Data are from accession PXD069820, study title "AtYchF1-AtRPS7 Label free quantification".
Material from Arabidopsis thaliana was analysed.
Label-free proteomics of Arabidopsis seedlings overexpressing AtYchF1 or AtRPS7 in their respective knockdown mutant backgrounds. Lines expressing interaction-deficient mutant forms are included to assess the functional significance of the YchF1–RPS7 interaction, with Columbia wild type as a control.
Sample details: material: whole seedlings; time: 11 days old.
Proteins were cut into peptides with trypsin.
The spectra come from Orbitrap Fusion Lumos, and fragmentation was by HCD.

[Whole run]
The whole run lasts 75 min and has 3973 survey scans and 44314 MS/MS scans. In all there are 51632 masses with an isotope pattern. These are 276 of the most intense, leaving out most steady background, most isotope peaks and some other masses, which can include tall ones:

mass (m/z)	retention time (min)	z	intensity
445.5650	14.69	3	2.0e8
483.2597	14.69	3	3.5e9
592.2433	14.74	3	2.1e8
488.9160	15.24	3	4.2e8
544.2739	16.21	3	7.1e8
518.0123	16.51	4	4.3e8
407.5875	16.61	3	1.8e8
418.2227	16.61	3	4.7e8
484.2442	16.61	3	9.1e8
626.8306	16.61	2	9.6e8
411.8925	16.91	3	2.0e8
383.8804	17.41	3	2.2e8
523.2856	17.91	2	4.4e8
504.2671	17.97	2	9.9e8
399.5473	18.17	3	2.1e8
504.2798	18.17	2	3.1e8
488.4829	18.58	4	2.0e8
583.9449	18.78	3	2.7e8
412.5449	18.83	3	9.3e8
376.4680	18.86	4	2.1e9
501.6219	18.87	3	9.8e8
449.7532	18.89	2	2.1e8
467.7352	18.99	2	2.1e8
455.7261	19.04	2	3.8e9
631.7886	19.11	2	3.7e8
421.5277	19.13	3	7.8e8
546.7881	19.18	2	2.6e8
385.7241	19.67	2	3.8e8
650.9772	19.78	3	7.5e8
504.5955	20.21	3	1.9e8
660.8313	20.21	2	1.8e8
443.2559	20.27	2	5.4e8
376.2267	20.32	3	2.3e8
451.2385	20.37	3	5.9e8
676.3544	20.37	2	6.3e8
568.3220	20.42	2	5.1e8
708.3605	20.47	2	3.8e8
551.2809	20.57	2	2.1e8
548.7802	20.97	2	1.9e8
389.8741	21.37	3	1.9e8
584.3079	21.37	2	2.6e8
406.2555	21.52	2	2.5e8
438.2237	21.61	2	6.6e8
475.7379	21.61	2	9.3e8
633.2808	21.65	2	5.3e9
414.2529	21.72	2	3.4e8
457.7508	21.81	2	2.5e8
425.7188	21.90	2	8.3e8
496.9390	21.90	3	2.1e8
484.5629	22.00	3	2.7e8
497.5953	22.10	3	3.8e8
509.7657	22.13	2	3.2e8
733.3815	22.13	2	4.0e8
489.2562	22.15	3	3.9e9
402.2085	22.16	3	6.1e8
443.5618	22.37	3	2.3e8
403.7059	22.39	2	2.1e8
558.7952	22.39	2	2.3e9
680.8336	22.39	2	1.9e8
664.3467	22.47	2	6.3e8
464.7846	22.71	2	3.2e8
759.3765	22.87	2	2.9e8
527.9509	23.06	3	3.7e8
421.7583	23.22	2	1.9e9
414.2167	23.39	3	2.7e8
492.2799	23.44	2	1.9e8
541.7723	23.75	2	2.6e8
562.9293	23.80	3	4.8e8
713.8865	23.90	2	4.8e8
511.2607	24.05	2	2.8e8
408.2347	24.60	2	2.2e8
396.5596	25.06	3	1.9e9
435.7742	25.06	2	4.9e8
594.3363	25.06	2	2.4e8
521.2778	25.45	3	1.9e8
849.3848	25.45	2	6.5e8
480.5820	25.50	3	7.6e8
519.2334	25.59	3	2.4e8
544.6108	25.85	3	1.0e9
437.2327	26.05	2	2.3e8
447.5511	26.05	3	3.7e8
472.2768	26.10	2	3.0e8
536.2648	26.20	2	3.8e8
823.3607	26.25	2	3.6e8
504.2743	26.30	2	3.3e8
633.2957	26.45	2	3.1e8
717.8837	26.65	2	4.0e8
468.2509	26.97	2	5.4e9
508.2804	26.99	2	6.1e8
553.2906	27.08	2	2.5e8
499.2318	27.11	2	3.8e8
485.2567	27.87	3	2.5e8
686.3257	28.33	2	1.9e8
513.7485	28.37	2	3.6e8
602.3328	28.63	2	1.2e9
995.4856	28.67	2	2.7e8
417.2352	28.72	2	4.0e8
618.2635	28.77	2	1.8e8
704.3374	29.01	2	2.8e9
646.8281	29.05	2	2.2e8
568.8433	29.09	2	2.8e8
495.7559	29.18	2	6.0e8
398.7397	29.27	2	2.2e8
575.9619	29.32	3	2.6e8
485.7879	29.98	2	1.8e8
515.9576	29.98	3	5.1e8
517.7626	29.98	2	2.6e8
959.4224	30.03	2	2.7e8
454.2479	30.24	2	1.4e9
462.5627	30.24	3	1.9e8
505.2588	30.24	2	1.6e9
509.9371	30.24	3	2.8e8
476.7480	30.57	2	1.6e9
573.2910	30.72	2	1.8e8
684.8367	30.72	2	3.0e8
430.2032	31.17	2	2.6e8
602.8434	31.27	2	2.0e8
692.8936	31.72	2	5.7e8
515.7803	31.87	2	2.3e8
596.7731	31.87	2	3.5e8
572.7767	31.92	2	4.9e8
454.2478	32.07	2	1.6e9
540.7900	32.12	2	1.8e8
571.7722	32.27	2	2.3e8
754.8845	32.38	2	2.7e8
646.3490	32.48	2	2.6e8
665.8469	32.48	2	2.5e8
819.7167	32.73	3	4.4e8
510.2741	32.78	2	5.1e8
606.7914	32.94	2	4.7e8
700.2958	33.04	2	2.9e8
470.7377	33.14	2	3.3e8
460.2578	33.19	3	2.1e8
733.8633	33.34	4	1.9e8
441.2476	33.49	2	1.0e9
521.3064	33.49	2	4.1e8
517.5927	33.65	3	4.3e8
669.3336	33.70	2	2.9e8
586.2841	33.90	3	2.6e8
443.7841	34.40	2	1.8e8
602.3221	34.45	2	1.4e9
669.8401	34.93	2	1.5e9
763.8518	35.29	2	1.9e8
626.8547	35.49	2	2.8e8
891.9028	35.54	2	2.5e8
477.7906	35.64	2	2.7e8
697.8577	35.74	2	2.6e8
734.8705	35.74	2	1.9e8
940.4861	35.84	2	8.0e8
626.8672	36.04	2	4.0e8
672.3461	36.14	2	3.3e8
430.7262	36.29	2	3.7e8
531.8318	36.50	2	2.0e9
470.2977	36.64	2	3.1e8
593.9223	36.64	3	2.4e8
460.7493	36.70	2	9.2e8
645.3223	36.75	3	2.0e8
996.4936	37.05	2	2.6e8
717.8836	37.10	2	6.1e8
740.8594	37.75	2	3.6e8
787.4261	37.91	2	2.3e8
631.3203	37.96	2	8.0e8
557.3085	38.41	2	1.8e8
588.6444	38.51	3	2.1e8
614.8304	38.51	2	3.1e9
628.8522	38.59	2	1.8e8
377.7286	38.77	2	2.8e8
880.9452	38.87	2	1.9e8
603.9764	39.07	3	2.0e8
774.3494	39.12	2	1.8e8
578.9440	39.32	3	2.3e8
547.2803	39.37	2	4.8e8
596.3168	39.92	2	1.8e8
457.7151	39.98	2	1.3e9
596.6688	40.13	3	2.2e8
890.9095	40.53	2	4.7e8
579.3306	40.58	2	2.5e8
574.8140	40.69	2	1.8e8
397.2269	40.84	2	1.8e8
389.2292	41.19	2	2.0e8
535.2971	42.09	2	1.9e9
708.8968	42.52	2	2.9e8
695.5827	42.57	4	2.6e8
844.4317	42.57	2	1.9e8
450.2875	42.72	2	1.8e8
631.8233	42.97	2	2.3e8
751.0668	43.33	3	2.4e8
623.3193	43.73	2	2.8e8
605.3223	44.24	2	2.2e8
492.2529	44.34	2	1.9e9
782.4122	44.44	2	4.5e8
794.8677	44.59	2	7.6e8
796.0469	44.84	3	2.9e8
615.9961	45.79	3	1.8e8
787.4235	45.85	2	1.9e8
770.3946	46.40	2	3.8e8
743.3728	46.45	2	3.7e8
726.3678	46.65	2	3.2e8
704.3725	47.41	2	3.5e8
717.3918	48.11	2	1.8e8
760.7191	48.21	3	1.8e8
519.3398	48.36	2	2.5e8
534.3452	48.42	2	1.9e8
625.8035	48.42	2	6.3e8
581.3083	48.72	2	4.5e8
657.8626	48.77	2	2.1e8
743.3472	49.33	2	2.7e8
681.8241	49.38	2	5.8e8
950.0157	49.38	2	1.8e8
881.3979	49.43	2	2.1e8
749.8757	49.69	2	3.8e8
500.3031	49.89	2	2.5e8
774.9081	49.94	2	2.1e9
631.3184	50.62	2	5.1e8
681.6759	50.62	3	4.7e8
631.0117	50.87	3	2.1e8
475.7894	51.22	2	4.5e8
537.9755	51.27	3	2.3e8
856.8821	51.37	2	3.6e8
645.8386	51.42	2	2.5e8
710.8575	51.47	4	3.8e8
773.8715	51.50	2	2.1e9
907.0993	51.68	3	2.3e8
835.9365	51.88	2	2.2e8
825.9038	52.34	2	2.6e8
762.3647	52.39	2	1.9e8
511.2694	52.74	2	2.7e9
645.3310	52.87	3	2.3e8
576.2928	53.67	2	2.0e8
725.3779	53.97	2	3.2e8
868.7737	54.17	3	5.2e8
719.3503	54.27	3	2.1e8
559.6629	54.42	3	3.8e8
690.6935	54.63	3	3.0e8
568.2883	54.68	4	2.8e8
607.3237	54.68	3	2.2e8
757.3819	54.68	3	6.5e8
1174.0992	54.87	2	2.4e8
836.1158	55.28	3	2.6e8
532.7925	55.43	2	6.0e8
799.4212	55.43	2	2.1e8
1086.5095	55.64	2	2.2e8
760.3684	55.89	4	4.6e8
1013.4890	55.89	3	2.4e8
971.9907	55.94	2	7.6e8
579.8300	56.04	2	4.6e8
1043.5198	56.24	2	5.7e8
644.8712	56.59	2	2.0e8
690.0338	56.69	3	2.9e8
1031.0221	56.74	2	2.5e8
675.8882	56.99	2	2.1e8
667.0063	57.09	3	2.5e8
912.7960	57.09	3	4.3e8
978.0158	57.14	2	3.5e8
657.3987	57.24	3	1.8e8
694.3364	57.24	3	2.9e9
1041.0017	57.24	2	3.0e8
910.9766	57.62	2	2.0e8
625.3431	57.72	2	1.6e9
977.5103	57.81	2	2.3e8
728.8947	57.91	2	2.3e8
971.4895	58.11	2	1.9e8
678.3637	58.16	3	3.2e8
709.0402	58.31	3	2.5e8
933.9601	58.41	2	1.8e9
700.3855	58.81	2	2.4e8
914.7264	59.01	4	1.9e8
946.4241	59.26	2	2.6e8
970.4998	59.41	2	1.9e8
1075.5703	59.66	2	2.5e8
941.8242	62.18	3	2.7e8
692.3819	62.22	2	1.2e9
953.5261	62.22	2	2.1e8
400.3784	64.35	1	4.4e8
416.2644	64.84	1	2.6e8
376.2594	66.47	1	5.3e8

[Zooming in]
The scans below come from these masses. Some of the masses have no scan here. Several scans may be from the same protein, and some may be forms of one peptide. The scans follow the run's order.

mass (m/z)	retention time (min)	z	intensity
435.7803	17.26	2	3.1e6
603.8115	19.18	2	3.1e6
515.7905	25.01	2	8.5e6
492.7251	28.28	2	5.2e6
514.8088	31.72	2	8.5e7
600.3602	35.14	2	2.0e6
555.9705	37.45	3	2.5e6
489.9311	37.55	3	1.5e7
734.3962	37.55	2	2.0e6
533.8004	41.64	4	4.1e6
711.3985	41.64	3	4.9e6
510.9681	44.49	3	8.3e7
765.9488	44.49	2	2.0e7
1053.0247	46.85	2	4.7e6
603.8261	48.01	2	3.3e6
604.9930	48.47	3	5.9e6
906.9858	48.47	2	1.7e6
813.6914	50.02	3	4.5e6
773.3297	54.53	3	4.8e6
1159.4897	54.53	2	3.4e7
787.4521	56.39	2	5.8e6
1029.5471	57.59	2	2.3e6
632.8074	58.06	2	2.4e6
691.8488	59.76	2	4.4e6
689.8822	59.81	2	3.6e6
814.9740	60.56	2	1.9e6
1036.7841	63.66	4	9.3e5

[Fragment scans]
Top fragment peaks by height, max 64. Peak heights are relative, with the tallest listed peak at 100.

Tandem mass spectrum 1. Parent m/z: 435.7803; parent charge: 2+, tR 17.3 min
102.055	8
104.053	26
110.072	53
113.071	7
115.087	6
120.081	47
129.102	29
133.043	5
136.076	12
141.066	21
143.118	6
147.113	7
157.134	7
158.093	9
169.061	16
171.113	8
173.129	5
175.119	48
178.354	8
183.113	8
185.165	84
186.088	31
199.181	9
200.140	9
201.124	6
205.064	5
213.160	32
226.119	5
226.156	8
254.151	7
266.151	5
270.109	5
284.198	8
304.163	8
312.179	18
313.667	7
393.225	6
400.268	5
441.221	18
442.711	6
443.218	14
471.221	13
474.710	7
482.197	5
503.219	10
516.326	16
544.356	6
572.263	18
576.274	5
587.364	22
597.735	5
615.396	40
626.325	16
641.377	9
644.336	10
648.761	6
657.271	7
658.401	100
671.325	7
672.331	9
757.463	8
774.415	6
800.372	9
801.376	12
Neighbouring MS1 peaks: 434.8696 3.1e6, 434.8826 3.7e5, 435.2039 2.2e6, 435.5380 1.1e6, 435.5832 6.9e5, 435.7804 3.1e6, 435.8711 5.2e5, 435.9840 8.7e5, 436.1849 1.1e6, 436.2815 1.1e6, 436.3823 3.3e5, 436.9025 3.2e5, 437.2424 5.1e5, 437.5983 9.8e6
Putative IDs: {"LVAAAK(carb)VR": "90%"}
What each peak is: 158.093 [y1-NH3] | 175.119 [y1] | 185.165 [a2] | 213.160 [b2] | 284.198 [b3] | 516.326 [y4] | 587.364 [y5] | 641.377 [y6-NH3] | 658.401 [y6] | 757.463 [y7]

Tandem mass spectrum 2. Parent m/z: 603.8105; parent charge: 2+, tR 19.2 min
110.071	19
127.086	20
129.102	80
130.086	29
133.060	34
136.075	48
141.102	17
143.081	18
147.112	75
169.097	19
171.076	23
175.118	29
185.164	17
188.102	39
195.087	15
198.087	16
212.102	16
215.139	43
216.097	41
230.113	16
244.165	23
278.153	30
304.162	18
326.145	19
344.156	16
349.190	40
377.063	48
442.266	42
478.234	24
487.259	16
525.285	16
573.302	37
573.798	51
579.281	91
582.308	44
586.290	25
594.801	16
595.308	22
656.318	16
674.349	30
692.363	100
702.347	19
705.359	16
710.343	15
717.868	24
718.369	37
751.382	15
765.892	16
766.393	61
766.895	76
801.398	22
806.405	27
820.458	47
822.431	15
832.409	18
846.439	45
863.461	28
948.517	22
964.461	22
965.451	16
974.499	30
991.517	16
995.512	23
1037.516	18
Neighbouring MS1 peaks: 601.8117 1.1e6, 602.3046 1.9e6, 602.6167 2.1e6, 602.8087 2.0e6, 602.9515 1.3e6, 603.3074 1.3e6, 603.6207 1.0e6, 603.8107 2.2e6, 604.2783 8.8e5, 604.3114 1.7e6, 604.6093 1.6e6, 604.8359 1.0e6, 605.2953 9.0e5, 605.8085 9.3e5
Putative IDs: {"NTQK(carb)ITEAMK": "90%"}
What each peak is: 129.102 [y1-H2O] | 130.086 [y1-NH3] | 147.112 [y1] | 188.102 [a2] | 198.087 [b2-H2O] | 216.097 [b2] | 278.153 [y2] | 326.145 [b3-H2O] | 344.156 [b3] | 349.190 [y3] | 478.234 [y4] | 487.259 [y8-H2O^2] | 579.281 [y5] | 594.801 [p-H2O^2] | 674.349 [y6-H2O] | 692.363 [y6] | 846.439 [y7-NH3] | 863.461 [y7] | 974.499 [y8-NH3] | 991.517 [y8]

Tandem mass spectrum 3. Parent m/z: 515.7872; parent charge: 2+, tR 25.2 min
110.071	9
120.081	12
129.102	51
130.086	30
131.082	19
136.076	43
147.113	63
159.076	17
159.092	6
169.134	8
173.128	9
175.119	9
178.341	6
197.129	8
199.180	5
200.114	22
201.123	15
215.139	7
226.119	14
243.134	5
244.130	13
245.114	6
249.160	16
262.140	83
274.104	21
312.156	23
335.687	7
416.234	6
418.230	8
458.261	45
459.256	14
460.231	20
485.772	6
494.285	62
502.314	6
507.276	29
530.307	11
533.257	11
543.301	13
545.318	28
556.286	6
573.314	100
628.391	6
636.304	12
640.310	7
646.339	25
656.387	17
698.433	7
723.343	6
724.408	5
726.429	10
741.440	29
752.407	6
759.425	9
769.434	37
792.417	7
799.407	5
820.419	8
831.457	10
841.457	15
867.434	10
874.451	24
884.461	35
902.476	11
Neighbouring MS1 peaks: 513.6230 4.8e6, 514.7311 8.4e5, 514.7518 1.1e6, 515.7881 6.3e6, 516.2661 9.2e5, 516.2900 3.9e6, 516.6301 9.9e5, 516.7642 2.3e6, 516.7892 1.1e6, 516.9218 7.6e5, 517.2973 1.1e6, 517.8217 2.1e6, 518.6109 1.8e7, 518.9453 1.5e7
Putative IDs: {"(carb)-RPYIPVDK": "90%"}
What each peak is: 129.102 [y1-H2O] | 130.086 [y1-NH3] | 136.076 [imm. Y] | 147.113 [y1] | 169.134 [internal PV-CO] | 197.129 [internal PV] | 200.114 [b1] | 244.130 [y2-H2O] | 245.114 [y2-NH3] | 262.140 [y2] | 312.156 [internal PVD] | 335.687 [b5^2] | 416.234 [y7^2] | 458.261 [y4] | 460.231 [b3] | 507.276 [p-NH3^2] | 545.318 [a4] | 556.286 [b4-NH3] | 573.314 [b4] | 741.440 [a6] | 752.407 [b6-NH3] | 769.434 [b6] | 831.457 [y7] | 867.434 [b7-NH3] | 884.461 [b7]

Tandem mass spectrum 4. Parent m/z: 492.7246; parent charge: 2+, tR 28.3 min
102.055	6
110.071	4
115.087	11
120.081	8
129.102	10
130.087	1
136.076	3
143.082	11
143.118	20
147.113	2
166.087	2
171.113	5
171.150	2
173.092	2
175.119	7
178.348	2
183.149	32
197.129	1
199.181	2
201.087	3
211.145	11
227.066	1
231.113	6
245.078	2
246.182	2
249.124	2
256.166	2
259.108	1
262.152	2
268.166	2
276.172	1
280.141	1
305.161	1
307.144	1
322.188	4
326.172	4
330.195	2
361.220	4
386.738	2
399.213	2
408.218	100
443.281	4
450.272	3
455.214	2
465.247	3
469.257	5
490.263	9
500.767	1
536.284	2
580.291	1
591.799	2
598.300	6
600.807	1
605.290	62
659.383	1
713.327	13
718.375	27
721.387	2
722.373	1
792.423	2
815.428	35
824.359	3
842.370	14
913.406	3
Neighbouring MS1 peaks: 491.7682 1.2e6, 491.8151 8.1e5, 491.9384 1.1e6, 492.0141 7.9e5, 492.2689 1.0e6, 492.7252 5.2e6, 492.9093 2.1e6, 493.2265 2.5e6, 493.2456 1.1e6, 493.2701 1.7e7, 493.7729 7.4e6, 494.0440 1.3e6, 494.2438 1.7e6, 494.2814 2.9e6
Putative IDs: {"AAEDEFFR": "99%"}
What each peak is: 102.055 [imm. E] | 115.087 [a2] | 120.081 [imm. F] | 143.082 [b2] | 175.119 [y1] | 305.161 [y2-NH3] | 322.188 [y2] | 469.257 [y3] | 580.291 [y4-H2O] | 598.300 [y4] | 713.327 [y5] | 824.359 [y6-H2O] | 842.370 [y6] | 913.406 [y7]

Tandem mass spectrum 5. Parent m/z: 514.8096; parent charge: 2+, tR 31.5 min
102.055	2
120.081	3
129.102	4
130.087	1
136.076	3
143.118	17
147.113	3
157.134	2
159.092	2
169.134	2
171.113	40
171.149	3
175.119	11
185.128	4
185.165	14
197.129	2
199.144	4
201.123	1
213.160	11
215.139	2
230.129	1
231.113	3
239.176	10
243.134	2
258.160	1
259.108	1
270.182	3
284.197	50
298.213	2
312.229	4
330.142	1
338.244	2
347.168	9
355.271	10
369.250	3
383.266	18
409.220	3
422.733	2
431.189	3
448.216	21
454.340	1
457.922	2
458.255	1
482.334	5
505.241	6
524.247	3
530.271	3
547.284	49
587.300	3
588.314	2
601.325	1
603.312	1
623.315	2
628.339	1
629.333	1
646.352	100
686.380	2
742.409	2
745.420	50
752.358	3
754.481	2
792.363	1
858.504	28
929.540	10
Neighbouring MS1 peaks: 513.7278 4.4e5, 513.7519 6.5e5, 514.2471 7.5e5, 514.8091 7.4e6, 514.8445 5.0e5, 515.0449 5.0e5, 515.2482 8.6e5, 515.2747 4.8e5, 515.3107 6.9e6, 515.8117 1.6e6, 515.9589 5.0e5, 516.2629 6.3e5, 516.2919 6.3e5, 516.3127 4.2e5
Putative IDs: {"VALVVVTGDR": "99%"}
What each peak is: 143.118 [a2] | 157.134 [internal AL-CO] | 171.113 [b2] | 171.149 [internal VV-CO] | 175.119 [y1] | 185.128 [internal AL] | 185.165 [internal LV-CO] | 199.144 [internal VV] | 201.123 [internal VT] | 213.160 [internal LV] | 284.197 [b3] | 298.213 [internal VVV] | 312.229 [internal LVV] | 330.142 [y3-NH3] | 347.168 [y3] | 355.271 [a4] | 383.266 [b4] | 431.189 [y4-NH3] | 448.216 [y4] | 454.340 [a5] | 482.334 [b5] | 547.284 [y5] | 628.339 [y6-H2O] | 646.352 [y6] | 745.420 [y7] | 858.504 [y8] | 929.540 [y9]

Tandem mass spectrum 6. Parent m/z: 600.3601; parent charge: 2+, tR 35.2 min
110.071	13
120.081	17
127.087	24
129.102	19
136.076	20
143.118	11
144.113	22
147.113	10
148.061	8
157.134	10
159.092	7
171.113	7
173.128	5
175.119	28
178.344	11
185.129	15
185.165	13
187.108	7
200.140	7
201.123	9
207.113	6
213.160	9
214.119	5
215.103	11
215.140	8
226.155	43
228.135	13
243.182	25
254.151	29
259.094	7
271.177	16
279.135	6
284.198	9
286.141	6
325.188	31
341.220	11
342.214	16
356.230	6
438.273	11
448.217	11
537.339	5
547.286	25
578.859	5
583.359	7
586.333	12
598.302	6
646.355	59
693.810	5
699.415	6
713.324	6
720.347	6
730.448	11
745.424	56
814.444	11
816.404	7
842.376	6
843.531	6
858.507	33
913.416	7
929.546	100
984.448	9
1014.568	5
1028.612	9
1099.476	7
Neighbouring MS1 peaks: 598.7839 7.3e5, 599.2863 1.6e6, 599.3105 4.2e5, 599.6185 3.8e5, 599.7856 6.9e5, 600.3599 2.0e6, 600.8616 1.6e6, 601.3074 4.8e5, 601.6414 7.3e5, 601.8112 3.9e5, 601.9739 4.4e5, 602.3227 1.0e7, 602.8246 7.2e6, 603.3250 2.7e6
Against scan 5, this peptide measures about 171.10 Da heavier. Recurring here: scan 5's y1, y4, y5, y6, y7, y8 and y9. Moved by the same mass: that scan's b2 to 342.214 (b3 here).
Putative IDs: {"(carb)-KVALVVVTGDR": "55%", "K(carb)VALVVVTGDR": "30%"}
Positional isomers that this scan does not fully resolve.
What each peak is (best match): 143.118 [internal VA-CO] | 144.113 [a1] | 157.134 [internal AL-CO] | 171.113 [internal VA] | 173.128 [internal VT-CO] | 175.119 [y1] | 185.129 [internal AL] | 185.165 [internal LV-CO] | 201.123 [internal VT] | 213.160 [internal LV] | 243.182 [a2] | 254.151 [b2-NH3] | 271.177 [b2] | 284.198 [internal VAL] | 325.188 [b3-NH3] | 342.214 [b3] | 438.273 [b4-NH3] | 448.217 [y4] | 537.339 [b5-NH3] | 547.286 [y5] | 646.355 [y6] | 745.424 [y7] | 858.507 [y8] | 929.546 [y9] | 1028.612 [y10]

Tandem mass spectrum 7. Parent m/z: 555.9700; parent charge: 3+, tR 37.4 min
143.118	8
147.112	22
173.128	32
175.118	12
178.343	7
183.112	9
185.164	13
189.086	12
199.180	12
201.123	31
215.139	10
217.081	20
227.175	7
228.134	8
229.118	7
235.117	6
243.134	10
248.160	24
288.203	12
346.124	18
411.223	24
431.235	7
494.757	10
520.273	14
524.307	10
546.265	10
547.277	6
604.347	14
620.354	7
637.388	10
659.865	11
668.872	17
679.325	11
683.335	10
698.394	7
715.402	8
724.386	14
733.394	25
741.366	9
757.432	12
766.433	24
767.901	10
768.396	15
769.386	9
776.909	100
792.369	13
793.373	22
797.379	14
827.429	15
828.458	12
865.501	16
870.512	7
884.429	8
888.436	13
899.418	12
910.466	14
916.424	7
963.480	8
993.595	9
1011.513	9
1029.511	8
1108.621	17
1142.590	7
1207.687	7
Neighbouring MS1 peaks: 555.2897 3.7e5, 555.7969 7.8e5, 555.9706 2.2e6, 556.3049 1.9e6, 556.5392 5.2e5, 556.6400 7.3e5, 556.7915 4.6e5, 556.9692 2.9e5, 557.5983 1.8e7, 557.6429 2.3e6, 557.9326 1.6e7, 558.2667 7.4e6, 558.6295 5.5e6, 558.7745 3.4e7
Putative IDs: {"ISEEVDKVELLYTK": "99%"}
What each peak is: 147.112 [y1] | 173.128 [a2] | 183.112 [b2-H2O] | 189.086 [internal SE-CO] | 199.180 [internal LL-CO] | 201.123 [b2] | 215.139 [internal EL-CO] | 217.081 [internal SE] | 227.175 [internal LL] | 229.118 [internal EV] | 243.134 [internal EL] | 248.160 [y2] | 346.124 [internal SEE] | 411.223 [y3] | 524.307 [y4] | 604.347 [y10^2] | 637.388 [y5] | 659.865 [y11-H2O^2] | 668.872 [y11^2] | 724.386 [y12-H2O^2] | 733.394 [y12^2] | 766.433 [y6] | 767.901 [y13-H2O^2] | 768.396 [y13-NH3^2] | 776.909 [y13^2] | 865.501 [y7] | 993.595 [y8] | 1029.511 [b9] | 1108.621 [y9] | 1142.590 [b10] | 1207.687 [y10]

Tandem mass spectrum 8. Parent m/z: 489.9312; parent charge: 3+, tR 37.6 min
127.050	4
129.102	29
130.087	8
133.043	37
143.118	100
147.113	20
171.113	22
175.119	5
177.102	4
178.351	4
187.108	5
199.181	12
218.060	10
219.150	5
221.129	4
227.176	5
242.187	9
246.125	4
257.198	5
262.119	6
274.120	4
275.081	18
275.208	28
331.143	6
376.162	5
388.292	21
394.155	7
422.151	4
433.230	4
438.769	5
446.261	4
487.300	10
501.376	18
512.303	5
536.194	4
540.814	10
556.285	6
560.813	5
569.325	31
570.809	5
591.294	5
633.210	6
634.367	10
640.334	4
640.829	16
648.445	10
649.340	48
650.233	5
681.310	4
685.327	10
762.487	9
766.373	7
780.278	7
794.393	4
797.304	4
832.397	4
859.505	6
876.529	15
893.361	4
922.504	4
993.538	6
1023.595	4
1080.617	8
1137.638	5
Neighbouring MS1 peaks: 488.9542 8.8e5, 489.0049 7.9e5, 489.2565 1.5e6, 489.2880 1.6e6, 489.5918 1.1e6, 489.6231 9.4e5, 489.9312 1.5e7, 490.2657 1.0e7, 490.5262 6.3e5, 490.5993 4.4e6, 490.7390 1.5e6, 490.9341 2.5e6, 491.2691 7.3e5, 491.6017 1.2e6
Putative IDs: {"GLC(cam)GGFNNFIIKK": "99%"}
What each peak is: 129.102 [y1-H2O] | 130.087 [y1-NH3] | 133.043 [imm. C(cam)] | 143.118 [a2] | 147.113 [y1] | 171.113 [b2] | 199.181 [internal II-CO] | 218.060 [internal C(cam)G] | 227.176 [internal II] | 242.187 [internal IK] | 246.125 [internal LC(cam)-CO] | 257.198 [y2-H2O] | 262.119 [internal FN] | 274.120 [internal LC(cam)] | 275.081 [internal C(cam)GG] | 275.208 [y2] | 331.143 [b3] | 376.162 [internal FNN] | 388.292 [y3] | 422.151 [internal C(cam)GGF] | 433.230 [y11^3] | 438.769 [y7^2] | 501.376 [y4] | 512.303 [y8^2] | 540.814 [y9^2] | 560.813 [y10-NH3^2] | 569.325 [y10^2] | 640.829 [y11-NH3^2] | 648.445 [y5] | 649.340 [y11^2] | 762.487 [y6] | 859.505 [y7-NH3] | 876.529 [y7] | 1023.595 [y8] | 1080.617 [y9] | 1137.638 [y10]

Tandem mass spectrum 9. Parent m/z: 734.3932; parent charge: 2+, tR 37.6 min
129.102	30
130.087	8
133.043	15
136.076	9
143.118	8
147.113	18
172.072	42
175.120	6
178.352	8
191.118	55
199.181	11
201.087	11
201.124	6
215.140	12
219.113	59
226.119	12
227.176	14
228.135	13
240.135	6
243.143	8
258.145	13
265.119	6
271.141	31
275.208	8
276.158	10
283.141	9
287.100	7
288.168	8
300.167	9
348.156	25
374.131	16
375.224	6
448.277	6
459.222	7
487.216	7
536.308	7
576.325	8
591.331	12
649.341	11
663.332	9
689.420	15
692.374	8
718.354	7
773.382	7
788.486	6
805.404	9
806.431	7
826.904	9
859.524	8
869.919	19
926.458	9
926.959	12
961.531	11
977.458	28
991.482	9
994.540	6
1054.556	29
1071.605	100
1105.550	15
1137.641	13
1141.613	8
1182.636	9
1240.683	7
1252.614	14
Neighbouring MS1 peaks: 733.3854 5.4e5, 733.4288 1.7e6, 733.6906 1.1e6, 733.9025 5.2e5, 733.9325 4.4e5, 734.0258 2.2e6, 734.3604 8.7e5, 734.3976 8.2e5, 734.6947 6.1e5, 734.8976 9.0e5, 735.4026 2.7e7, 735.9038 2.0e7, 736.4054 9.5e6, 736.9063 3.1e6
The same neutral mass as scan 8, in a different charge state and at about the same time. Recurring here: scan 8's y1, y2, y10 and y11^2.
Putative IDs: {"GLC(cam)GGFNNFIIKK": "90%"}
What each peak is: 129.102 [y1-H2O] | 130.087 [y1-NH3] | 133.043 [imm. C(cam)] | 143.118 [a2] | 147.113 [y1] | 275.208 [y2] | 649.341 [y11^2] | 1137.641 [y10]
Likely interfering peptide: FAELSGNDIFKGDAASSNVEK, charge 3, m/z 733.69; its peaks: 219.113 [b2] | 348.156 [b3] | 375.224 [y3] | 663.332 [y6] | 805.404 [y8] | 977.458 [y10] | 1105.550 [y11] | 1252.614 [y12]

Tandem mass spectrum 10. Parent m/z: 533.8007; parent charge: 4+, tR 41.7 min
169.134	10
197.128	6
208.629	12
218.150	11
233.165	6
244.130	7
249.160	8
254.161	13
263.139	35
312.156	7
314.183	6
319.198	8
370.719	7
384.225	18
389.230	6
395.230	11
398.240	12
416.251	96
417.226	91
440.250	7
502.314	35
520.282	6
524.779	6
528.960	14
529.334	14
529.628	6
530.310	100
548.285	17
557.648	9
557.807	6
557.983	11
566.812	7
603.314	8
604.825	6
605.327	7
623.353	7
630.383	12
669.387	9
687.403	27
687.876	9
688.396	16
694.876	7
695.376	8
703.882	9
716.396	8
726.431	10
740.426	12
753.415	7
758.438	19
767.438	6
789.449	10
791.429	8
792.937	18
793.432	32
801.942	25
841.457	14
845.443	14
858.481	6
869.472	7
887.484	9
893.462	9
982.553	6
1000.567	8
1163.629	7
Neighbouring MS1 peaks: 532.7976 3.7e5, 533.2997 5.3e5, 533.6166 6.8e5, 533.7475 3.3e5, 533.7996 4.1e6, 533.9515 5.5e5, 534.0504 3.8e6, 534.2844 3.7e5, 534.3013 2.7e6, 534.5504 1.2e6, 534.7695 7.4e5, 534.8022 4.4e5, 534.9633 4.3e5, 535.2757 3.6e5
Putative IDs: {"RPYIPVDKYLEAGTLPTAK": "99%"}
What each peak is: 169.134 [internal PV-CO] | 197.128 [internal PV] | 208.629 [y4^2] | 218.150 [y2] | 244.130 [internal DK] | 254.161 [b2] | 312.156 [internal PVD] | 314.183 [b5^2] | 319.198 [y3] | 370.719 [y8-H2O^2] | 389.230 [a3] | 398.240 [y4-H2O] | 416.251 [y4] | 417.226 [b3] | 440.250 [internal PVDK] | 502.314 [a4] | 529.334 [y5] | 530.310 [b4] | 557.807 [b9-H2O^2] | 566.812 [b9^2] | 603.314 [internal PVDKY] | 623.353 [b10^2] | 630.383 [y6] | 669.387 [y7-H2O] | 687.403 [y7] | 687.876 [b11^2] | 694.876 [y13-H2O^2] | 695.376 [y13-H2O^2+i] | 703.882 [y13^2] | 716.396 [internal PVDKYL] | 726.431 [b6] | 740.426 [y8-H2O] | 753.415 [y14^2] | 758.438 [y8] | 792.937 [y15-H2O^2] | 793.432 [y15-H2O^2+i] | 801.942 [y15^2] | 841.457 [b7] | 858.481 [y16^2] | 869.472 [y9-H2O] | 887.484 [y9] | 982.553 [y10-H2O] | 1000.567 [y10] | 1163.629 [y11]

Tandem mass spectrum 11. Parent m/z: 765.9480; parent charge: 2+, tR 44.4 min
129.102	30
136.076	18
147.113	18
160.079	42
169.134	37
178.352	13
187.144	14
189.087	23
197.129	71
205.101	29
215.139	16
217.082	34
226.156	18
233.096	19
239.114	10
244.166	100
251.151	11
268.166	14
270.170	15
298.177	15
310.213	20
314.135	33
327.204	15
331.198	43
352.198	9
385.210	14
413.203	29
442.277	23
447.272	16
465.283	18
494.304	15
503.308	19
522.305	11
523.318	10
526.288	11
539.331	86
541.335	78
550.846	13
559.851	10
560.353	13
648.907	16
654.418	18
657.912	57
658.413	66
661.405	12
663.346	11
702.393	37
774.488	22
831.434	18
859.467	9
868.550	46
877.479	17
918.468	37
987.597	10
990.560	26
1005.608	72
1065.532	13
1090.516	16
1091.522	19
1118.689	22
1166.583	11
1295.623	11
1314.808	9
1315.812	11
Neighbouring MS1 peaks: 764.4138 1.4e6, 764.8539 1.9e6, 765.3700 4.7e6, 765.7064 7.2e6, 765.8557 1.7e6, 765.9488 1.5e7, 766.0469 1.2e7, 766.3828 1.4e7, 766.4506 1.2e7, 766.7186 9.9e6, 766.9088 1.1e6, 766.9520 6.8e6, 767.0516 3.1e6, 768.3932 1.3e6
Putative IDs: {"SEPVIHTLLPLSPK": "99%"}
What each peak is: 129.102 [y1-H2O] | 147.113 [y1] | 169.134 [internal PV-CO] | 187.144 [internal TL-CO] | 189.087 [a2] | 197.129 [internal PV] | 215.139 [internal TL] | 217.082 [b2] | 226.156 [y2-H2O] | 239.114 [internal HT] | 244.166 [y2] | 251.151 [internal IH] | 298.177 [internal PLS] | 310.213 [internal PVI] | 314.135 [b3] | 331.198 [y3] | 352.198 [internal IHT] | 385.210 [a4] | 413.203 [b4] | 447.272 [internal PVIH] | 465.283 [internal IHTL] | 494.304 [y9-H2O^2] | 503.308 [y9^2] | 526.288 [b5] | 541.335 [y5] | 550.846 [y10-H2O^2] | 559.851 [y10^2] | 560.353 [y10^2+i] | 648.907 [y12-H2O^2] | 654.418 [y6] | 657.912 [y12^2] | 658.413 [y12^2+i] | 661.405 [internal PVIHTL] | 663.346 [b6] | 859.467 [b8-H2O] | 868.550 [y8] | 877.479 [b8] | 987.597 [y9-H2O] | 990.560 [b9] | 1005.608 [y9] | 1118.689 [y10] | 1314.808 [y12] | 1315.812 [y12+i]
Likely interfering peptide: MTPTKPM(ox)VVETFSEYPPLGR, charge 3, m/z 766.05; its peaks: 233.096 [b2] | 442.277 [y4] | 539.331 [y5] | 702.393 [y6] | 831.434 [y7] | 918.468 [y8] | 1065.532 [y9] | 1166.583 [y10] | 1295.623 [y11]

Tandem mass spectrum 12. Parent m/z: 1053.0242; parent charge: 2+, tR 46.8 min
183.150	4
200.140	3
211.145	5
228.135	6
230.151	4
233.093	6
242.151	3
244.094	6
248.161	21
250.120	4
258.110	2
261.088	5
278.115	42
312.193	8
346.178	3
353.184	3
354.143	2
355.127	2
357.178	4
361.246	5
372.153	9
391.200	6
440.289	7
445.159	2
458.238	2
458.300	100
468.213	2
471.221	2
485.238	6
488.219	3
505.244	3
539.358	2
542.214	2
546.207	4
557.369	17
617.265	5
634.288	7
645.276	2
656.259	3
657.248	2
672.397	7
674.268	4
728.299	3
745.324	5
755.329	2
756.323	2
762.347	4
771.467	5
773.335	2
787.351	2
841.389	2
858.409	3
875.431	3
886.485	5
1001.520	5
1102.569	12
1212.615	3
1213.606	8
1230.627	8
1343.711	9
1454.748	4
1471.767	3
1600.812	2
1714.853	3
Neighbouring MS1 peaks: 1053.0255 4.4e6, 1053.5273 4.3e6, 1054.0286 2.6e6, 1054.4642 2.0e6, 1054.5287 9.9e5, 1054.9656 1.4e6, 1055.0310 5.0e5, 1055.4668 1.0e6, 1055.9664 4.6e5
Putative IDs: {"YNINEQLQTDDVDVPLTK": "99%"}
What each peak is: 183.150 [internal PL-CO] | 200.140 [internal NI-CO] | 211.145 [internal PL] | 228.135 [internal NI] | 230.151 [y2-H2O] | 242.151 [internal QL] | 244.094 [internal NE] | 248.161 [y2] | 250.120 [a2] | 258.110 [internal EQ] | 261.088 [b2-NH3] | 278.115 [b2] | 312.193 [internal PLT] | 354.143 [internal NEQ-H2O] | 357.178 [internal INE] | 361.246 [y3] | 372.153 [internal NEQ] | 391.200 [b3] | 440.289 [y4-H2O] | 445.159 [internal DDVD] | 458.300 [y4] | 471.221 [internal NINE] | 485.238 [internal INEQ] | 488.219 [b4-NH3] | 505.244 [b4] | 539.358 [y5-H2O] | 557.369 [y5] | 617.265 [b5-NH3] | 634.288 [b5] | 672.397 [y6] | 745.324 [b6-NH3] | 762.347 [b6] | 771.467 [y7] | 858.409 [b7-NH3] | 875.431 [b7] | 886.485 [y8] | 1001.520 [y9] | 1102.569 [y10] | 1212.615 [y11-H2O] | 1213.606 [y11-NH3] | 1230.627 [y11] | 1343.711 [y12] | 1454.748 [y13-NH3] | 1471.767 [y13] | 1600.812 [y14] | 1714.853 [y15]

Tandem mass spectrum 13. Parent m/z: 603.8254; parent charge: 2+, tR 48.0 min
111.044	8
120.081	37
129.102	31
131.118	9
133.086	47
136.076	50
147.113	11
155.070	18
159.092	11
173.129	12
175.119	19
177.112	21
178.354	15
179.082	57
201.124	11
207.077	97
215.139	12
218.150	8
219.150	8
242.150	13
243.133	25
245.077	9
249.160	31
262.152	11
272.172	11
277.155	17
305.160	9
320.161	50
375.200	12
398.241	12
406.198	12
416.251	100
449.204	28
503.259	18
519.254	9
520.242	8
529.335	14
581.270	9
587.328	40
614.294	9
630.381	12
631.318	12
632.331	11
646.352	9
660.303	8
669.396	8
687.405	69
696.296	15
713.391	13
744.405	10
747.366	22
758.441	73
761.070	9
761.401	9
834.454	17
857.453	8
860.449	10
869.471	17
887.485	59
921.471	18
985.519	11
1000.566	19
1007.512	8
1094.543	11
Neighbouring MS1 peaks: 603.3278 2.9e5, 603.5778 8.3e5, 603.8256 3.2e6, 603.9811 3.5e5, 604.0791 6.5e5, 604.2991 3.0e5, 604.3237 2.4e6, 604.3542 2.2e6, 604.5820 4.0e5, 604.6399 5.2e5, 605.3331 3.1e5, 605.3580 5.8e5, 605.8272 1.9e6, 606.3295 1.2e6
Against scan 10, the neutral mass is about 925.54 Da lighter. Recurring here: scan 10's y2, y4, y5, y6, y7, y8, y9 and y10.
Putative IDs: {"(carb)-YLEAGTLPTAK": "85%"}
What each peak is: 129.102 [y1-H2O] | 136.076 [imm. Y] | 147.113 [y1] | 179.082 [a1] | 201.124 [y2-NH3] | 207.077 [b1] | 215.139 [internal TL] | 218.150 [y2] | 243.133 [internal LE] | 320.161 [b2] | 398.241 [y4-H2O] | 416.251 [y4] | 449.204 [b3] | 520.242 [b4] | 529.335 [y5] | 630.381 [y6] | 660.303 [b6-H2O] | 669.396 [y7-H2O] | 687.405 [y7] | 758.441 [y8] | 869.471 [y9-H2O] | 887.485 [y9] | 1000.566 [y10]

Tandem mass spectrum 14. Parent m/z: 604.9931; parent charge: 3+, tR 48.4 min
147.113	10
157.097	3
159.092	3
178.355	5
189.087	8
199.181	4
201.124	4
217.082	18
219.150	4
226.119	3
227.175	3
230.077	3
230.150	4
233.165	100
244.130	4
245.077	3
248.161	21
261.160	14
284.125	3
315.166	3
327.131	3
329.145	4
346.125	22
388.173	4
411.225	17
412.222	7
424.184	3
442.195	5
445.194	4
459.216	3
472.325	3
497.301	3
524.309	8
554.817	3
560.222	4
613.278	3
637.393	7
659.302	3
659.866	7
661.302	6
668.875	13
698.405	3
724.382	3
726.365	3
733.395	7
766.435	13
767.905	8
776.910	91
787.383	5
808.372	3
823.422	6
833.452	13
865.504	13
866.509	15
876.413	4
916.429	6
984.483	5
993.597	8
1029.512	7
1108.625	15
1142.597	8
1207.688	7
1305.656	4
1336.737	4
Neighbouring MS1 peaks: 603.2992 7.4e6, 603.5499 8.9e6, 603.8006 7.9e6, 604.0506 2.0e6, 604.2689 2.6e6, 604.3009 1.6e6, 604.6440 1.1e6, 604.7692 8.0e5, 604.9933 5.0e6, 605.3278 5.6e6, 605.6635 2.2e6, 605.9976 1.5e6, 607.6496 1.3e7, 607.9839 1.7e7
Compared with scan 7, this peptide measures about 147.07 Da heavier. The peaks in common include scan 7's y6, y7, y8, y9, y10, y11^2, y12^2 and y13^2.
Putative IDs: {"FISEEVDKVELLYTK": "99%"}
What each peak is: 147.113 [y1] | 189.087 [internal SE-CO] | 199.181 [internal LL-CO] | 201.124 [internal IS] | 217.082 [internal SE] | 227.175 [internal LL] | 230.150 [y2-H2O] | 233.165 [a2] | 244.130 [internal DK] | 248.161 [y2] | 261.160 [b2] | 346.125 [internal SEE] | 411.225 [y3] | 445.194 [internal SEEV] | 497.301 [y8^2] | 524.309 [y4] | 554.817 [y9^2] | 637.393 [y5] | 659.866 [y11-H2O^2] | 668.875 [y11^2] | 724.382 [y12-H2O^2] | 733.395 [y12^2] | 766.435 [y6] | 767.905 [y13-H2O^2] | 776.910 [y13^2] | 833.452 [y14^2] | 865.504 [y7] | 993.597 [y8] | 1108.625 [y9] | 1207.688 [y10] | 1336.737 [y11]

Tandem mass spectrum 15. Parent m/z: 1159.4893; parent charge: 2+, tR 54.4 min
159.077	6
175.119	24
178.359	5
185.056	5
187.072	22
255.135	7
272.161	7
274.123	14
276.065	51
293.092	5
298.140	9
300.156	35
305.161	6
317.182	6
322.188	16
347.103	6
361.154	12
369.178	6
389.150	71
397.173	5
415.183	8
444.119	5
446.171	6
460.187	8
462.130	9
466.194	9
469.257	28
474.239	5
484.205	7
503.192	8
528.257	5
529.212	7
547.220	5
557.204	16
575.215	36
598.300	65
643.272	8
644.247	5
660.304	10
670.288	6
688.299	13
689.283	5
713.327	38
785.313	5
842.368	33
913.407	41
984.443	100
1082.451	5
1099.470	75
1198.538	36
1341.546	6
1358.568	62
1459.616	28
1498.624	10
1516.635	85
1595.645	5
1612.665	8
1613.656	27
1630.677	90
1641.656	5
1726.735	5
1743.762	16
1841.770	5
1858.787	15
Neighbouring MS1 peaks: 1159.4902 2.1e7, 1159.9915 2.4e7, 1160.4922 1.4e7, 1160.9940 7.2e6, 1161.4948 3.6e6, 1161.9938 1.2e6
Compared with scan 4, this peptide measures about 1333.53 Da heavier. Recurring here: that scan's y1, y2, y3, y4, y5, y6 and y7.
Putative IDs: {"GEIC(cam)DINGTC(cam)VDAAEDEFFR": "99%"}
What each peak is: 159.077 [a2] | 175.119 [y1] | 187.072 [b2] | 272.161 [a3] | 274.123 [internal IC(cam)] | 276.065 [internal C(cam)D] | 300.156 [b3] | 305.161 [y2-NH3] | 322.188 [y2] | 361.154 [internal TC(cam)V] | 389.150 [internal IC(cam)D] | 446.171 [internal C(cam)VDA] | 460.187 [b4] | 469.257 [y3] | 503.192 [internal C(cam)DIN] | 547.220 [a5] | 557.204 [b5-H2O] | 575.215 [b5] | 598.300 [y4] | 660.304 [a6] | 670.288 [b6-H2O] | 688.299 [b6] | 713.327 [y5] | 785.313 [b7-NH3] | 842.368 [y6] | 913.407 [y7] | 984.443 [y8] | 1082.451 [y9-NH3] | 1099.470 [y9] | 1198.538 [y10] | 1341.546 [y11-NH3] | 1358.568 [y11] | 1459.616 [y12] | 1498.624 [y13-H2O] | 1516.635 [y13] | 1612.665 [y14-H2O] | 1613.656 [y14-NH3] | 1630.677 [y14] | 1726.735 [y15-NH3] | 1743.762 [y15] | 1841.770 [y16-NH3] | 1858.787 [y16]

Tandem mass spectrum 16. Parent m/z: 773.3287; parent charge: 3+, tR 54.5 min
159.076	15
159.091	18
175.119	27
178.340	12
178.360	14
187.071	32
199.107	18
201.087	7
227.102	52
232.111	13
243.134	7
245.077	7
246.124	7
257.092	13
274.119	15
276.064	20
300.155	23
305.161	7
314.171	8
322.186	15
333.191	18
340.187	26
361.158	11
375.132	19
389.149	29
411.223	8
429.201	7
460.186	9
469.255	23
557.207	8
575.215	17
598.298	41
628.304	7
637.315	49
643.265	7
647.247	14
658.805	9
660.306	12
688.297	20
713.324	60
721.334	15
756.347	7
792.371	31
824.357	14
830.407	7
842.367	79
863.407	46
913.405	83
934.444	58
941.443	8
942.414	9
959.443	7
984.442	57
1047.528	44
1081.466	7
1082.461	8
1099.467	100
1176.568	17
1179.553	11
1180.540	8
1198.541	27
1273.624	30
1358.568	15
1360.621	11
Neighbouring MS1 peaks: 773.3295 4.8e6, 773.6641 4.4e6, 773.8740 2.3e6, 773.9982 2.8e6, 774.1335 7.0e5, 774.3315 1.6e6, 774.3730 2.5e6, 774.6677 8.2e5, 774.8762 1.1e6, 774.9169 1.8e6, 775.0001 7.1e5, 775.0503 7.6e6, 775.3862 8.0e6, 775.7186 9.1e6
The same neutral mass as scan 15, in a different charge state and at about the same time. Shared peaks include scan 15's y4, y5, y6, y7, y8, y9, y10 and y11.
Putative IDs: {"GEIC(cam)DINGTC(cam)VDAAEDEFFR": "99%"}
What each peak is: 159.076 [a2] | 175.119 [y1] | 187.071 [b2] | 201.087 [internal AE] | 243.134 [internal EI] | 245.077 [internal ED] | 276.064 [internal C(cam)D] | 300.155 [b3] | 305.161 [y2-NH3] | 322.186 [y2] | 375.132 [internal C(cam)VD] | 389.149 [internal IC(cam)D] | 460.186 [b4] | 469.255 [y3] | 557.207 [b5-H2O] | 575.215 [b5] | 598.298 [y4] | 660.306 [a6] | 688.297 [b6] | 713.324 [y5] | 824.357 [y6-H2O] | 842.367 [y6] | 913.405 [y7] | 984.442 [y8] | 1081.466 [y9-H2O] | 1082.461 [y9-H2O+i] | 1099.467 [y9] | 1198.541 [y10] | 1358.568 [y11]
Likely interfering peptide: WSPELAAAC(cam)EVWK, charge 2, m/z 773.87; its peaks: 274.119 [b2] | 333.191 [y2] | 721.334 [y5] | 792.371 [y6] | 863.407 [y7] | 934.444 [y8] | 1047.528 [y9] | 1176.568 [y10] | 1273.624 [y11]

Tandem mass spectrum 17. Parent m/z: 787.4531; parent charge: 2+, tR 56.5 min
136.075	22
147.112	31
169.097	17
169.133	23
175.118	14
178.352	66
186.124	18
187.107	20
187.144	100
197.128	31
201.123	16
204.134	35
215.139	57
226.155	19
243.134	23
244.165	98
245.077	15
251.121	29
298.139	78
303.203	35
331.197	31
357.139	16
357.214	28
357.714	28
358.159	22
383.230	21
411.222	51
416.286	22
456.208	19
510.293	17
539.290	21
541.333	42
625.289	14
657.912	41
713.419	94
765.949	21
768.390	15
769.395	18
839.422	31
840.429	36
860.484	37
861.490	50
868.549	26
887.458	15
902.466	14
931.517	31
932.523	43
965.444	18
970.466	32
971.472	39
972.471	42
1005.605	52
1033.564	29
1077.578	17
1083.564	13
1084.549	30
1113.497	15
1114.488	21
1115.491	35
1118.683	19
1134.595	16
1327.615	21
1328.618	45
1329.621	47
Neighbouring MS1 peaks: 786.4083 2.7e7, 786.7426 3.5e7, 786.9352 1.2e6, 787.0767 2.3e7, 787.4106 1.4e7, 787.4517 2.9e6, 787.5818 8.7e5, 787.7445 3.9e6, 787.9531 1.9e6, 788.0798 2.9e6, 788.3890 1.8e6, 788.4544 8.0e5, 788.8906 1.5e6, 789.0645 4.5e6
Against scan 11, the neutral mass is about 43.01 Da heavier. The peaks in common include scan 11's y1, y2, y3, y5, y8, y9, y10 and y12^2. Moved by the same mass: scan 11's b3 to 357.139, b4 to 456.208, b9 to 1033.564.
Putative IDs: {"(carb)-SEPVIHTLLPLSPK": "90%"}
What each peak is: 147.112 [y1] | 226.155 [y2-H2O] | 244.165 [y2] | 331.197 [y3] | 357.139 [b3] | 456.208 [b4] | 541.333 [y5] | 657.912 [y12^2] | 713.419 [y13-H2O^2] | 868.549 [y8] | 902.466 [b8-H2O] | 1005.605 [y9] | 1033.564 [b9] | 1118.683 [y10]

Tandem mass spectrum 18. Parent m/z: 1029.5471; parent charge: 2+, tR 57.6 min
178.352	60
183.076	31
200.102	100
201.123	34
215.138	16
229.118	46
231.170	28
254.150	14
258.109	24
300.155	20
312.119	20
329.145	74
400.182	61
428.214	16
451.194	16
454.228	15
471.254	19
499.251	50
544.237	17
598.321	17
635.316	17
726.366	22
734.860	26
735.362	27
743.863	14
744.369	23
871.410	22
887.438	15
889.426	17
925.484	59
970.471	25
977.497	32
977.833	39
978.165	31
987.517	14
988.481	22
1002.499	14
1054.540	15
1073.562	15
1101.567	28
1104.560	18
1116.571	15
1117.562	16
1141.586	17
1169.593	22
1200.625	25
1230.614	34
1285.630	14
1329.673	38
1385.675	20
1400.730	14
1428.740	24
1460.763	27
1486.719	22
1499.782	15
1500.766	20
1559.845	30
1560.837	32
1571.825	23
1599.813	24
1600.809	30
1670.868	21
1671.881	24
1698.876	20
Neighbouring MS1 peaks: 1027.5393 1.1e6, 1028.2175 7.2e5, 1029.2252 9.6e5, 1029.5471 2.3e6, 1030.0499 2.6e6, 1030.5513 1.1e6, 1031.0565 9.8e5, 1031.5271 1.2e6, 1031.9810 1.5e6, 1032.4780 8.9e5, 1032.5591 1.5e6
Putative IDs: {"AQEAVVNGRPFSETLVEVL": "99%"}
What each peak is: 183.076 [b2-NH3] | 200.102 [b2] | 231.170 [y2] | 300.155 [internal EAV] | 312.119 [b3-NH3] | 329.145 [b3] | 400.182 [b4] | 428.214 [internal QEAV] | 471.254 [a5] | 499.251 [b5] | 598.321 [b6] | 734.860 [b14-H2O^2] | 735.362 [b14-NH3^2] | 743.863 [b14^2] | 744.369 [b14^2+i] | 925.484 [b9] | 1169.593 [b11] | 1385.675 [b13] | 1460.763 [y13] | 1486.719 [b14] | 1559.845 [y14] | 1560.837 [y14+i] | 1599.813 [b15] | 1600.809 [b15+i] | 1698.876 [b16]

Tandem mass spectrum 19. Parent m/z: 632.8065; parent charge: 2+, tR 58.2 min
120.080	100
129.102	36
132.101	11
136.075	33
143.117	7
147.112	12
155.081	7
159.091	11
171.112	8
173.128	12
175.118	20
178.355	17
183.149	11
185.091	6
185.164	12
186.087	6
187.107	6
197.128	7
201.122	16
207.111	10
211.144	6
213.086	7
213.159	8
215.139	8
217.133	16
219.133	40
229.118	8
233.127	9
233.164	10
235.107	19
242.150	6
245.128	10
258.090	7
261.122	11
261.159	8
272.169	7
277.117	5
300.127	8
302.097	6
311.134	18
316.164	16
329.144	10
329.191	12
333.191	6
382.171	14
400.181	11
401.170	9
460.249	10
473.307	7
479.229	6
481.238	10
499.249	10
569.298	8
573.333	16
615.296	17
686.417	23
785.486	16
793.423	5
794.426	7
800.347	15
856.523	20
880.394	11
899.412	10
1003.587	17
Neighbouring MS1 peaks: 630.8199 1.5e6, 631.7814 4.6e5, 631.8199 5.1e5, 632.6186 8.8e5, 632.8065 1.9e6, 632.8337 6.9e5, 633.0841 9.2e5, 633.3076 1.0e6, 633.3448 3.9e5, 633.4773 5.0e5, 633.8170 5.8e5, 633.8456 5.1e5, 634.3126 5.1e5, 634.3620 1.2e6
Putative IDs: {"EAQAVADDVFSL": "99%"}
What each peak is: 120.080 [imm. F] | 132.101 [y1] | 201.122 [y2-H2O] | 219.133 [y2] | 242.150 [internal AVA] | 302.097 [internal ADD] | 311.134 [b3-H2O] | 329.144 [b3] | 382.171 [b4-H2O] | 400.181 [b4] | 481.238 [b5-H2O] | 499.249 [b5] | 899.412 [b9]

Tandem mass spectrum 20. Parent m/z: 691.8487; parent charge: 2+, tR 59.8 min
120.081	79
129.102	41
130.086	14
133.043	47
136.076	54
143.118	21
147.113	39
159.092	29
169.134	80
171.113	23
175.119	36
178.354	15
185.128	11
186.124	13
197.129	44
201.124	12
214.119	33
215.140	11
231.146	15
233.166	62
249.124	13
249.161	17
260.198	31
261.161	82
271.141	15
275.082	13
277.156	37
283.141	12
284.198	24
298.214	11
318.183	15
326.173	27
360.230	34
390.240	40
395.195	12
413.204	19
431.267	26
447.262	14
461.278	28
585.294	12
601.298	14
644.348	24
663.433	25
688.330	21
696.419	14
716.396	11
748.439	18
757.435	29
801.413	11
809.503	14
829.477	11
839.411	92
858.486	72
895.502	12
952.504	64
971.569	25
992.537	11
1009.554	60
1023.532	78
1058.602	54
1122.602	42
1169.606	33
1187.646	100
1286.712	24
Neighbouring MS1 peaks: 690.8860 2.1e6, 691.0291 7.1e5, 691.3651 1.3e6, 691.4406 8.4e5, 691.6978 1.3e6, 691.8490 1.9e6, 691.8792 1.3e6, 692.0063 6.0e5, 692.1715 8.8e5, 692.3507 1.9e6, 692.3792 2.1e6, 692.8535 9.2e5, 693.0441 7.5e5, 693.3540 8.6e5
Putative IDs: {"(carb)-GLC(cam)GGFNNFIIK": "65%"}
What each peak is: 120.081 [imm. F] | 129.102 [y1-H2O] | 130.086 [y1-NH3] | 133.043 [imm. C(cam)] | 147.113 [y1] | 186.124 [a2] | 214.119 [b2] | 260.198 [y2] | 585.294 [y10^2] | 748.439 [y6] | 895.502 [y7] | 1009.554 [y9]

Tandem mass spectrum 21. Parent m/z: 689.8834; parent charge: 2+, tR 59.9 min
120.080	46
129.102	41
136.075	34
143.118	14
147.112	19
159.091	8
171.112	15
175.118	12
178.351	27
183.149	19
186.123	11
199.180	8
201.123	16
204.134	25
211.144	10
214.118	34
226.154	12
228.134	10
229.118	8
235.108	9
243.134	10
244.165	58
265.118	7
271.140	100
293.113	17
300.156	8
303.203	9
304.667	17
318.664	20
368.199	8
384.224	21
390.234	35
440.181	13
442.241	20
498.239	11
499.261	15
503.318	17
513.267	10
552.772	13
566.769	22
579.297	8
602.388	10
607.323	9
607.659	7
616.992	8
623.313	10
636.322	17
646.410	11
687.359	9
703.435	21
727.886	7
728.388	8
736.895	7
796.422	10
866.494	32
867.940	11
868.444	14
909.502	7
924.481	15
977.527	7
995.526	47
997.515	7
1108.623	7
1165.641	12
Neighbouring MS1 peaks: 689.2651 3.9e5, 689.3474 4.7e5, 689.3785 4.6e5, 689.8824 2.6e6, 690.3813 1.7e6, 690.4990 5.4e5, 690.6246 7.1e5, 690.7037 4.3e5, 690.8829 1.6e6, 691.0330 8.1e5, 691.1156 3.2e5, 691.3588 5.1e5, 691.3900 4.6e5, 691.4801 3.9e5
Putative IDs: {"(carb)-GLGLEYTVISVGK": "85%"}
What each peak is: 129.102 [y1-H2O] | 136.075 [imm. Y] | 143.118 [internal LG-CO] | 147.112 [y1] | 171.112 [internal LG] | 186.123 [a2] | 201.123 [internal TV] | 204.134 [y2] | 214.118 [b2] | 243.134 [internal LE] | 265.118 [internal YT] | 271.140 [b3] | 293.113 [internal EY] | 300.156 [internal GLE] | 303.203 [y3] | 384.224 [b4] | 390.234 [y4] | 503.318 [y5] | 513.267 [b5] | 602.388 [y6] | 703.435 [y7] | 866.494 [y8] | 977.527 [y9-H2O] | 1108.623 [y10] | 1165.641 [y11]

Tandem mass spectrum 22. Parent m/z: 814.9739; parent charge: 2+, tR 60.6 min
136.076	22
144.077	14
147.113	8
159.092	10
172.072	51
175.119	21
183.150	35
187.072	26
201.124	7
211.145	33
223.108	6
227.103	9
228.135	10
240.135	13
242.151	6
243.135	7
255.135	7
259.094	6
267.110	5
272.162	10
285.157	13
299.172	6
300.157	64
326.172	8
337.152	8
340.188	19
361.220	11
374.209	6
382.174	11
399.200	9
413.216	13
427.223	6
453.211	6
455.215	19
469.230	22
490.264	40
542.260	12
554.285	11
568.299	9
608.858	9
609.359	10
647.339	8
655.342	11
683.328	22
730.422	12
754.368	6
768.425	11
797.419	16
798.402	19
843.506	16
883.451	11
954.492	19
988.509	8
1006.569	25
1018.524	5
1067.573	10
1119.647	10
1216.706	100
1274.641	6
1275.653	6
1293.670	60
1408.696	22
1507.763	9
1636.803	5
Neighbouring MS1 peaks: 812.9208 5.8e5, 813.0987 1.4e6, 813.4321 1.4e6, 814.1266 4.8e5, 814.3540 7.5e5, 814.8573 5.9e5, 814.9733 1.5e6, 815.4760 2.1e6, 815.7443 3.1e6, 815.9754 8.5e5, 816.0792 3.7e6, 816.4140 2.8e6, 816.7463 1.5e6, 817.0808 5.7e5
Putative IDs: {"DALLPLYLNSQILR": "99%"}
What each peak is: 136.076 [imm. Y] | 175.119 [y1] | 187.072 [b2] | 272.162 [a3] | 300.157 [b3] | 374.209 [internal PLY] | 608.858 [y10^2] | 609.359 [y10^2+i] | 730.422 [y6] | 768.425 [b7-H2O] | 843.506 [y7] | 1006.569 [y8] | 1119.647 [y9] | 1216.706 [y10]

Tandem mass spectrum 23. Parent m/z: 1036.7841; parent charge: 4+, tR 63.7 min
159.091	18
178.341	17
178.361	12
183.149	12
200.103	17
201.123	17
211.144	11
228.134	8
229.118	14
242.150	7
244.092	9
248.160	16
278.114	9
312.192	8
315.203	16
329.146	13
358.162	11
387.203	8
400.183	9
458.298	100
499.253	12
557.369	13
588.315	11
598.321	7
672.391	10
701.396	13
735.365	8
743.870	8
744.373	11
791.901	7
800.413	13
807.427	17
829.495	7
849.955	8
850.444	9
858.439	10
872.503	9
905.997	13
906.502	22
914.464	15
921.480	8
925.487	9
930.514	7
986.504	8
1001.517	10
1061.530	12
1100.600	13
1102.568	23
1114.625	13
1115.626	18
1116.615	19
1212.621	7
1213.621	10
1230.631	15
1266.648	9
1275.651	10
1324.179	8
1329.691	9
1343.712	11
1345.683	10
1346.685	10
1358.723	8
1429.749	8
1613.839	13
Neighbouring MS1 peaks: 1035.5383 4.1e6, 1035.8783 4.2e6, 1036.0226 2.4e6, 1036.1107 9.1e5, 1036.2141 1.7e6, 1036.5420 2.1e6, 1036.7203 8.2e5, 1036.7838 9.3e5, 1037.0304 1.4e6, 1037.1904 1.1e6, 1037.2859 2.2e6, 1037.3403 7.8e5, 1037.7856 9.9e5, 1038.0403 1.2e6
Compared with scan 12, the neutral mass is about 2039.07 Da heavier. Recurring here: that scan's y2, y4, y5, y6, y9, y10, y11 and y12.
Putative IDs: {"AQEAVVNGRPFSETLVEVLYNINEQLQTDDVDVPLTK": "99%"}
What each peak is: 183.149 [internal PL-CO] | 200.103 [b2] | 201.123 [internal VE-CO] | 211.144 [internal PL] | 228.134 [internal NI] | 229.118 [internal VE] | 242.150 [internal QL] | 244.092 [internal NE] | 248.160 [y2] | 278.114 [internal YN] | 312.192 [internal PLT] | 329.146 [b3] | 400.183 [b4] | 458.298 [y4] | 499.253 [b5] | 557.369 [y5] | 598.321 [b6] | 672.391 [y6] | 735.365 [b14-NH3^2] | 743.870 [b14^2] | 744.373 [b14^2+i] | 791.901 [b15-NH3^2] | 800.413 [b15^2] | 849.955 [b16^2] | 914.464 [b17^2] | 925.487 [b9] | 1001.517 [y9] | 1102.568 [y10] | 1212.621 [y11-H2O] | 1213.621 [y11-H2O+i] | 1230.631 [y11] | 1329.691 [y23^2] | 1343.712 [y12]

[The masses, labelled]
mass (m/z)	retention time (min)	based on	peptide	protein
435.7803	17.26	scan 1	LVAAAK(carb)VR	ATPC1
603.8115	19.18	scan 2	NTQK(carb)ITEAMK	ATPC1
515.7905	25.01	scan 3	(carb)-RPYIPVDK	ATPC1
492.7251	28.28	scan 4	AAEDEFFR	ATPC1
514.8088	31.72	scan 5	VALVVVTGDR	ATPC1
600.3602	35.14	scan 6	(carb)-KVALVVVTGDR (site uncertain)	ATPC1
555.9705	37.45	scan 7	ISEEVDKVELLYTK	ATPC1
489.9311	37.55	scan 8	GLC(cam)GGFNNFIIKK	ATPC1
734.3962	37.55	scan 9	GLC(cam)GGFNNFIIKK	ATPC1
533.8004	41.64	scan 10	RPYIPVDKYLEAGTLPTAK	ATPC1
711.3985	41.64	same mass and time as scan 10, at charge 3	RPYIPVDKYLEAGTLPTAK	ATPC1
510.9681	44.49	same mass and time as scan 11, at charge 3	SEPVIHTLLPLSPK	ATPC1
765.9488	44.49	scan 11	SEPVIHTLLPLSPK	ATPC1
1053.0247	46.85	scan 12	YNINEQLQTDDVDVPLTK	ATPC1
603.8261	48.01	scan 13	(carb)-YLEAGTLPTAK	ATPC1
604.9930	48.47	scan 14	FISEEVDKVELLYTK	ATPC1
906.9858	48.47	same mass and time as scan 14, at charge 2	FISEEVDKVELLYTK	ATPC1
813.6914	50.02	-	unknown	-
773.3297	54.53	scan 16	GEIC(cam)DINGTC(cam)VDAAEDEFFR	ATPC1
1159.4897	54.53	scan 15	GEIC(cam)DINGTC(cam)VDAAEDEFFR	ATPC1
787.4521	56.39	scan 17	(carb)-SEPVIHTLLPLSPK	ATPC1
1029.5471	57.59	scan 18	AQEAVVNGRPFSETLVEVL	ATPC1
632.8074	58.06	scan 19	EAQAVADDVFSL	ATPC1
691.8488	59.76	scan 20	(carb)-GLC(cam)GGFNNFIIK (uncertain)	ATPC1, if the peptide is right
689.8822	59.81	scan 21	(carb)-GLGLEYTVISVGK	ATPC1
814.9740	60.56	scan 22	DALLPLYLNSQILR	ATPC1
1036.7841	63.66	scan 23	AQEAVVNGRPFSETLVEVLYNINEQLQTDDVDVPLTK	ATPC1

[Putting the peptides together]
- Scans 1, 2, 3, 4, 5, 6, 7, 8, 9, 10, 11, 12, 13, 14, 15, 16, 17, 18, 19, 21, 22 and 23: 19 peptides of ATP synthase gamma chain 1, chloroplastic (ATPC1, Q01908). These scans cover residues 65-82, 84-120, 126-149, 159-171, 180-225, 232-265 and 302-315 of its 373 residues. Scan 20 may belong here too.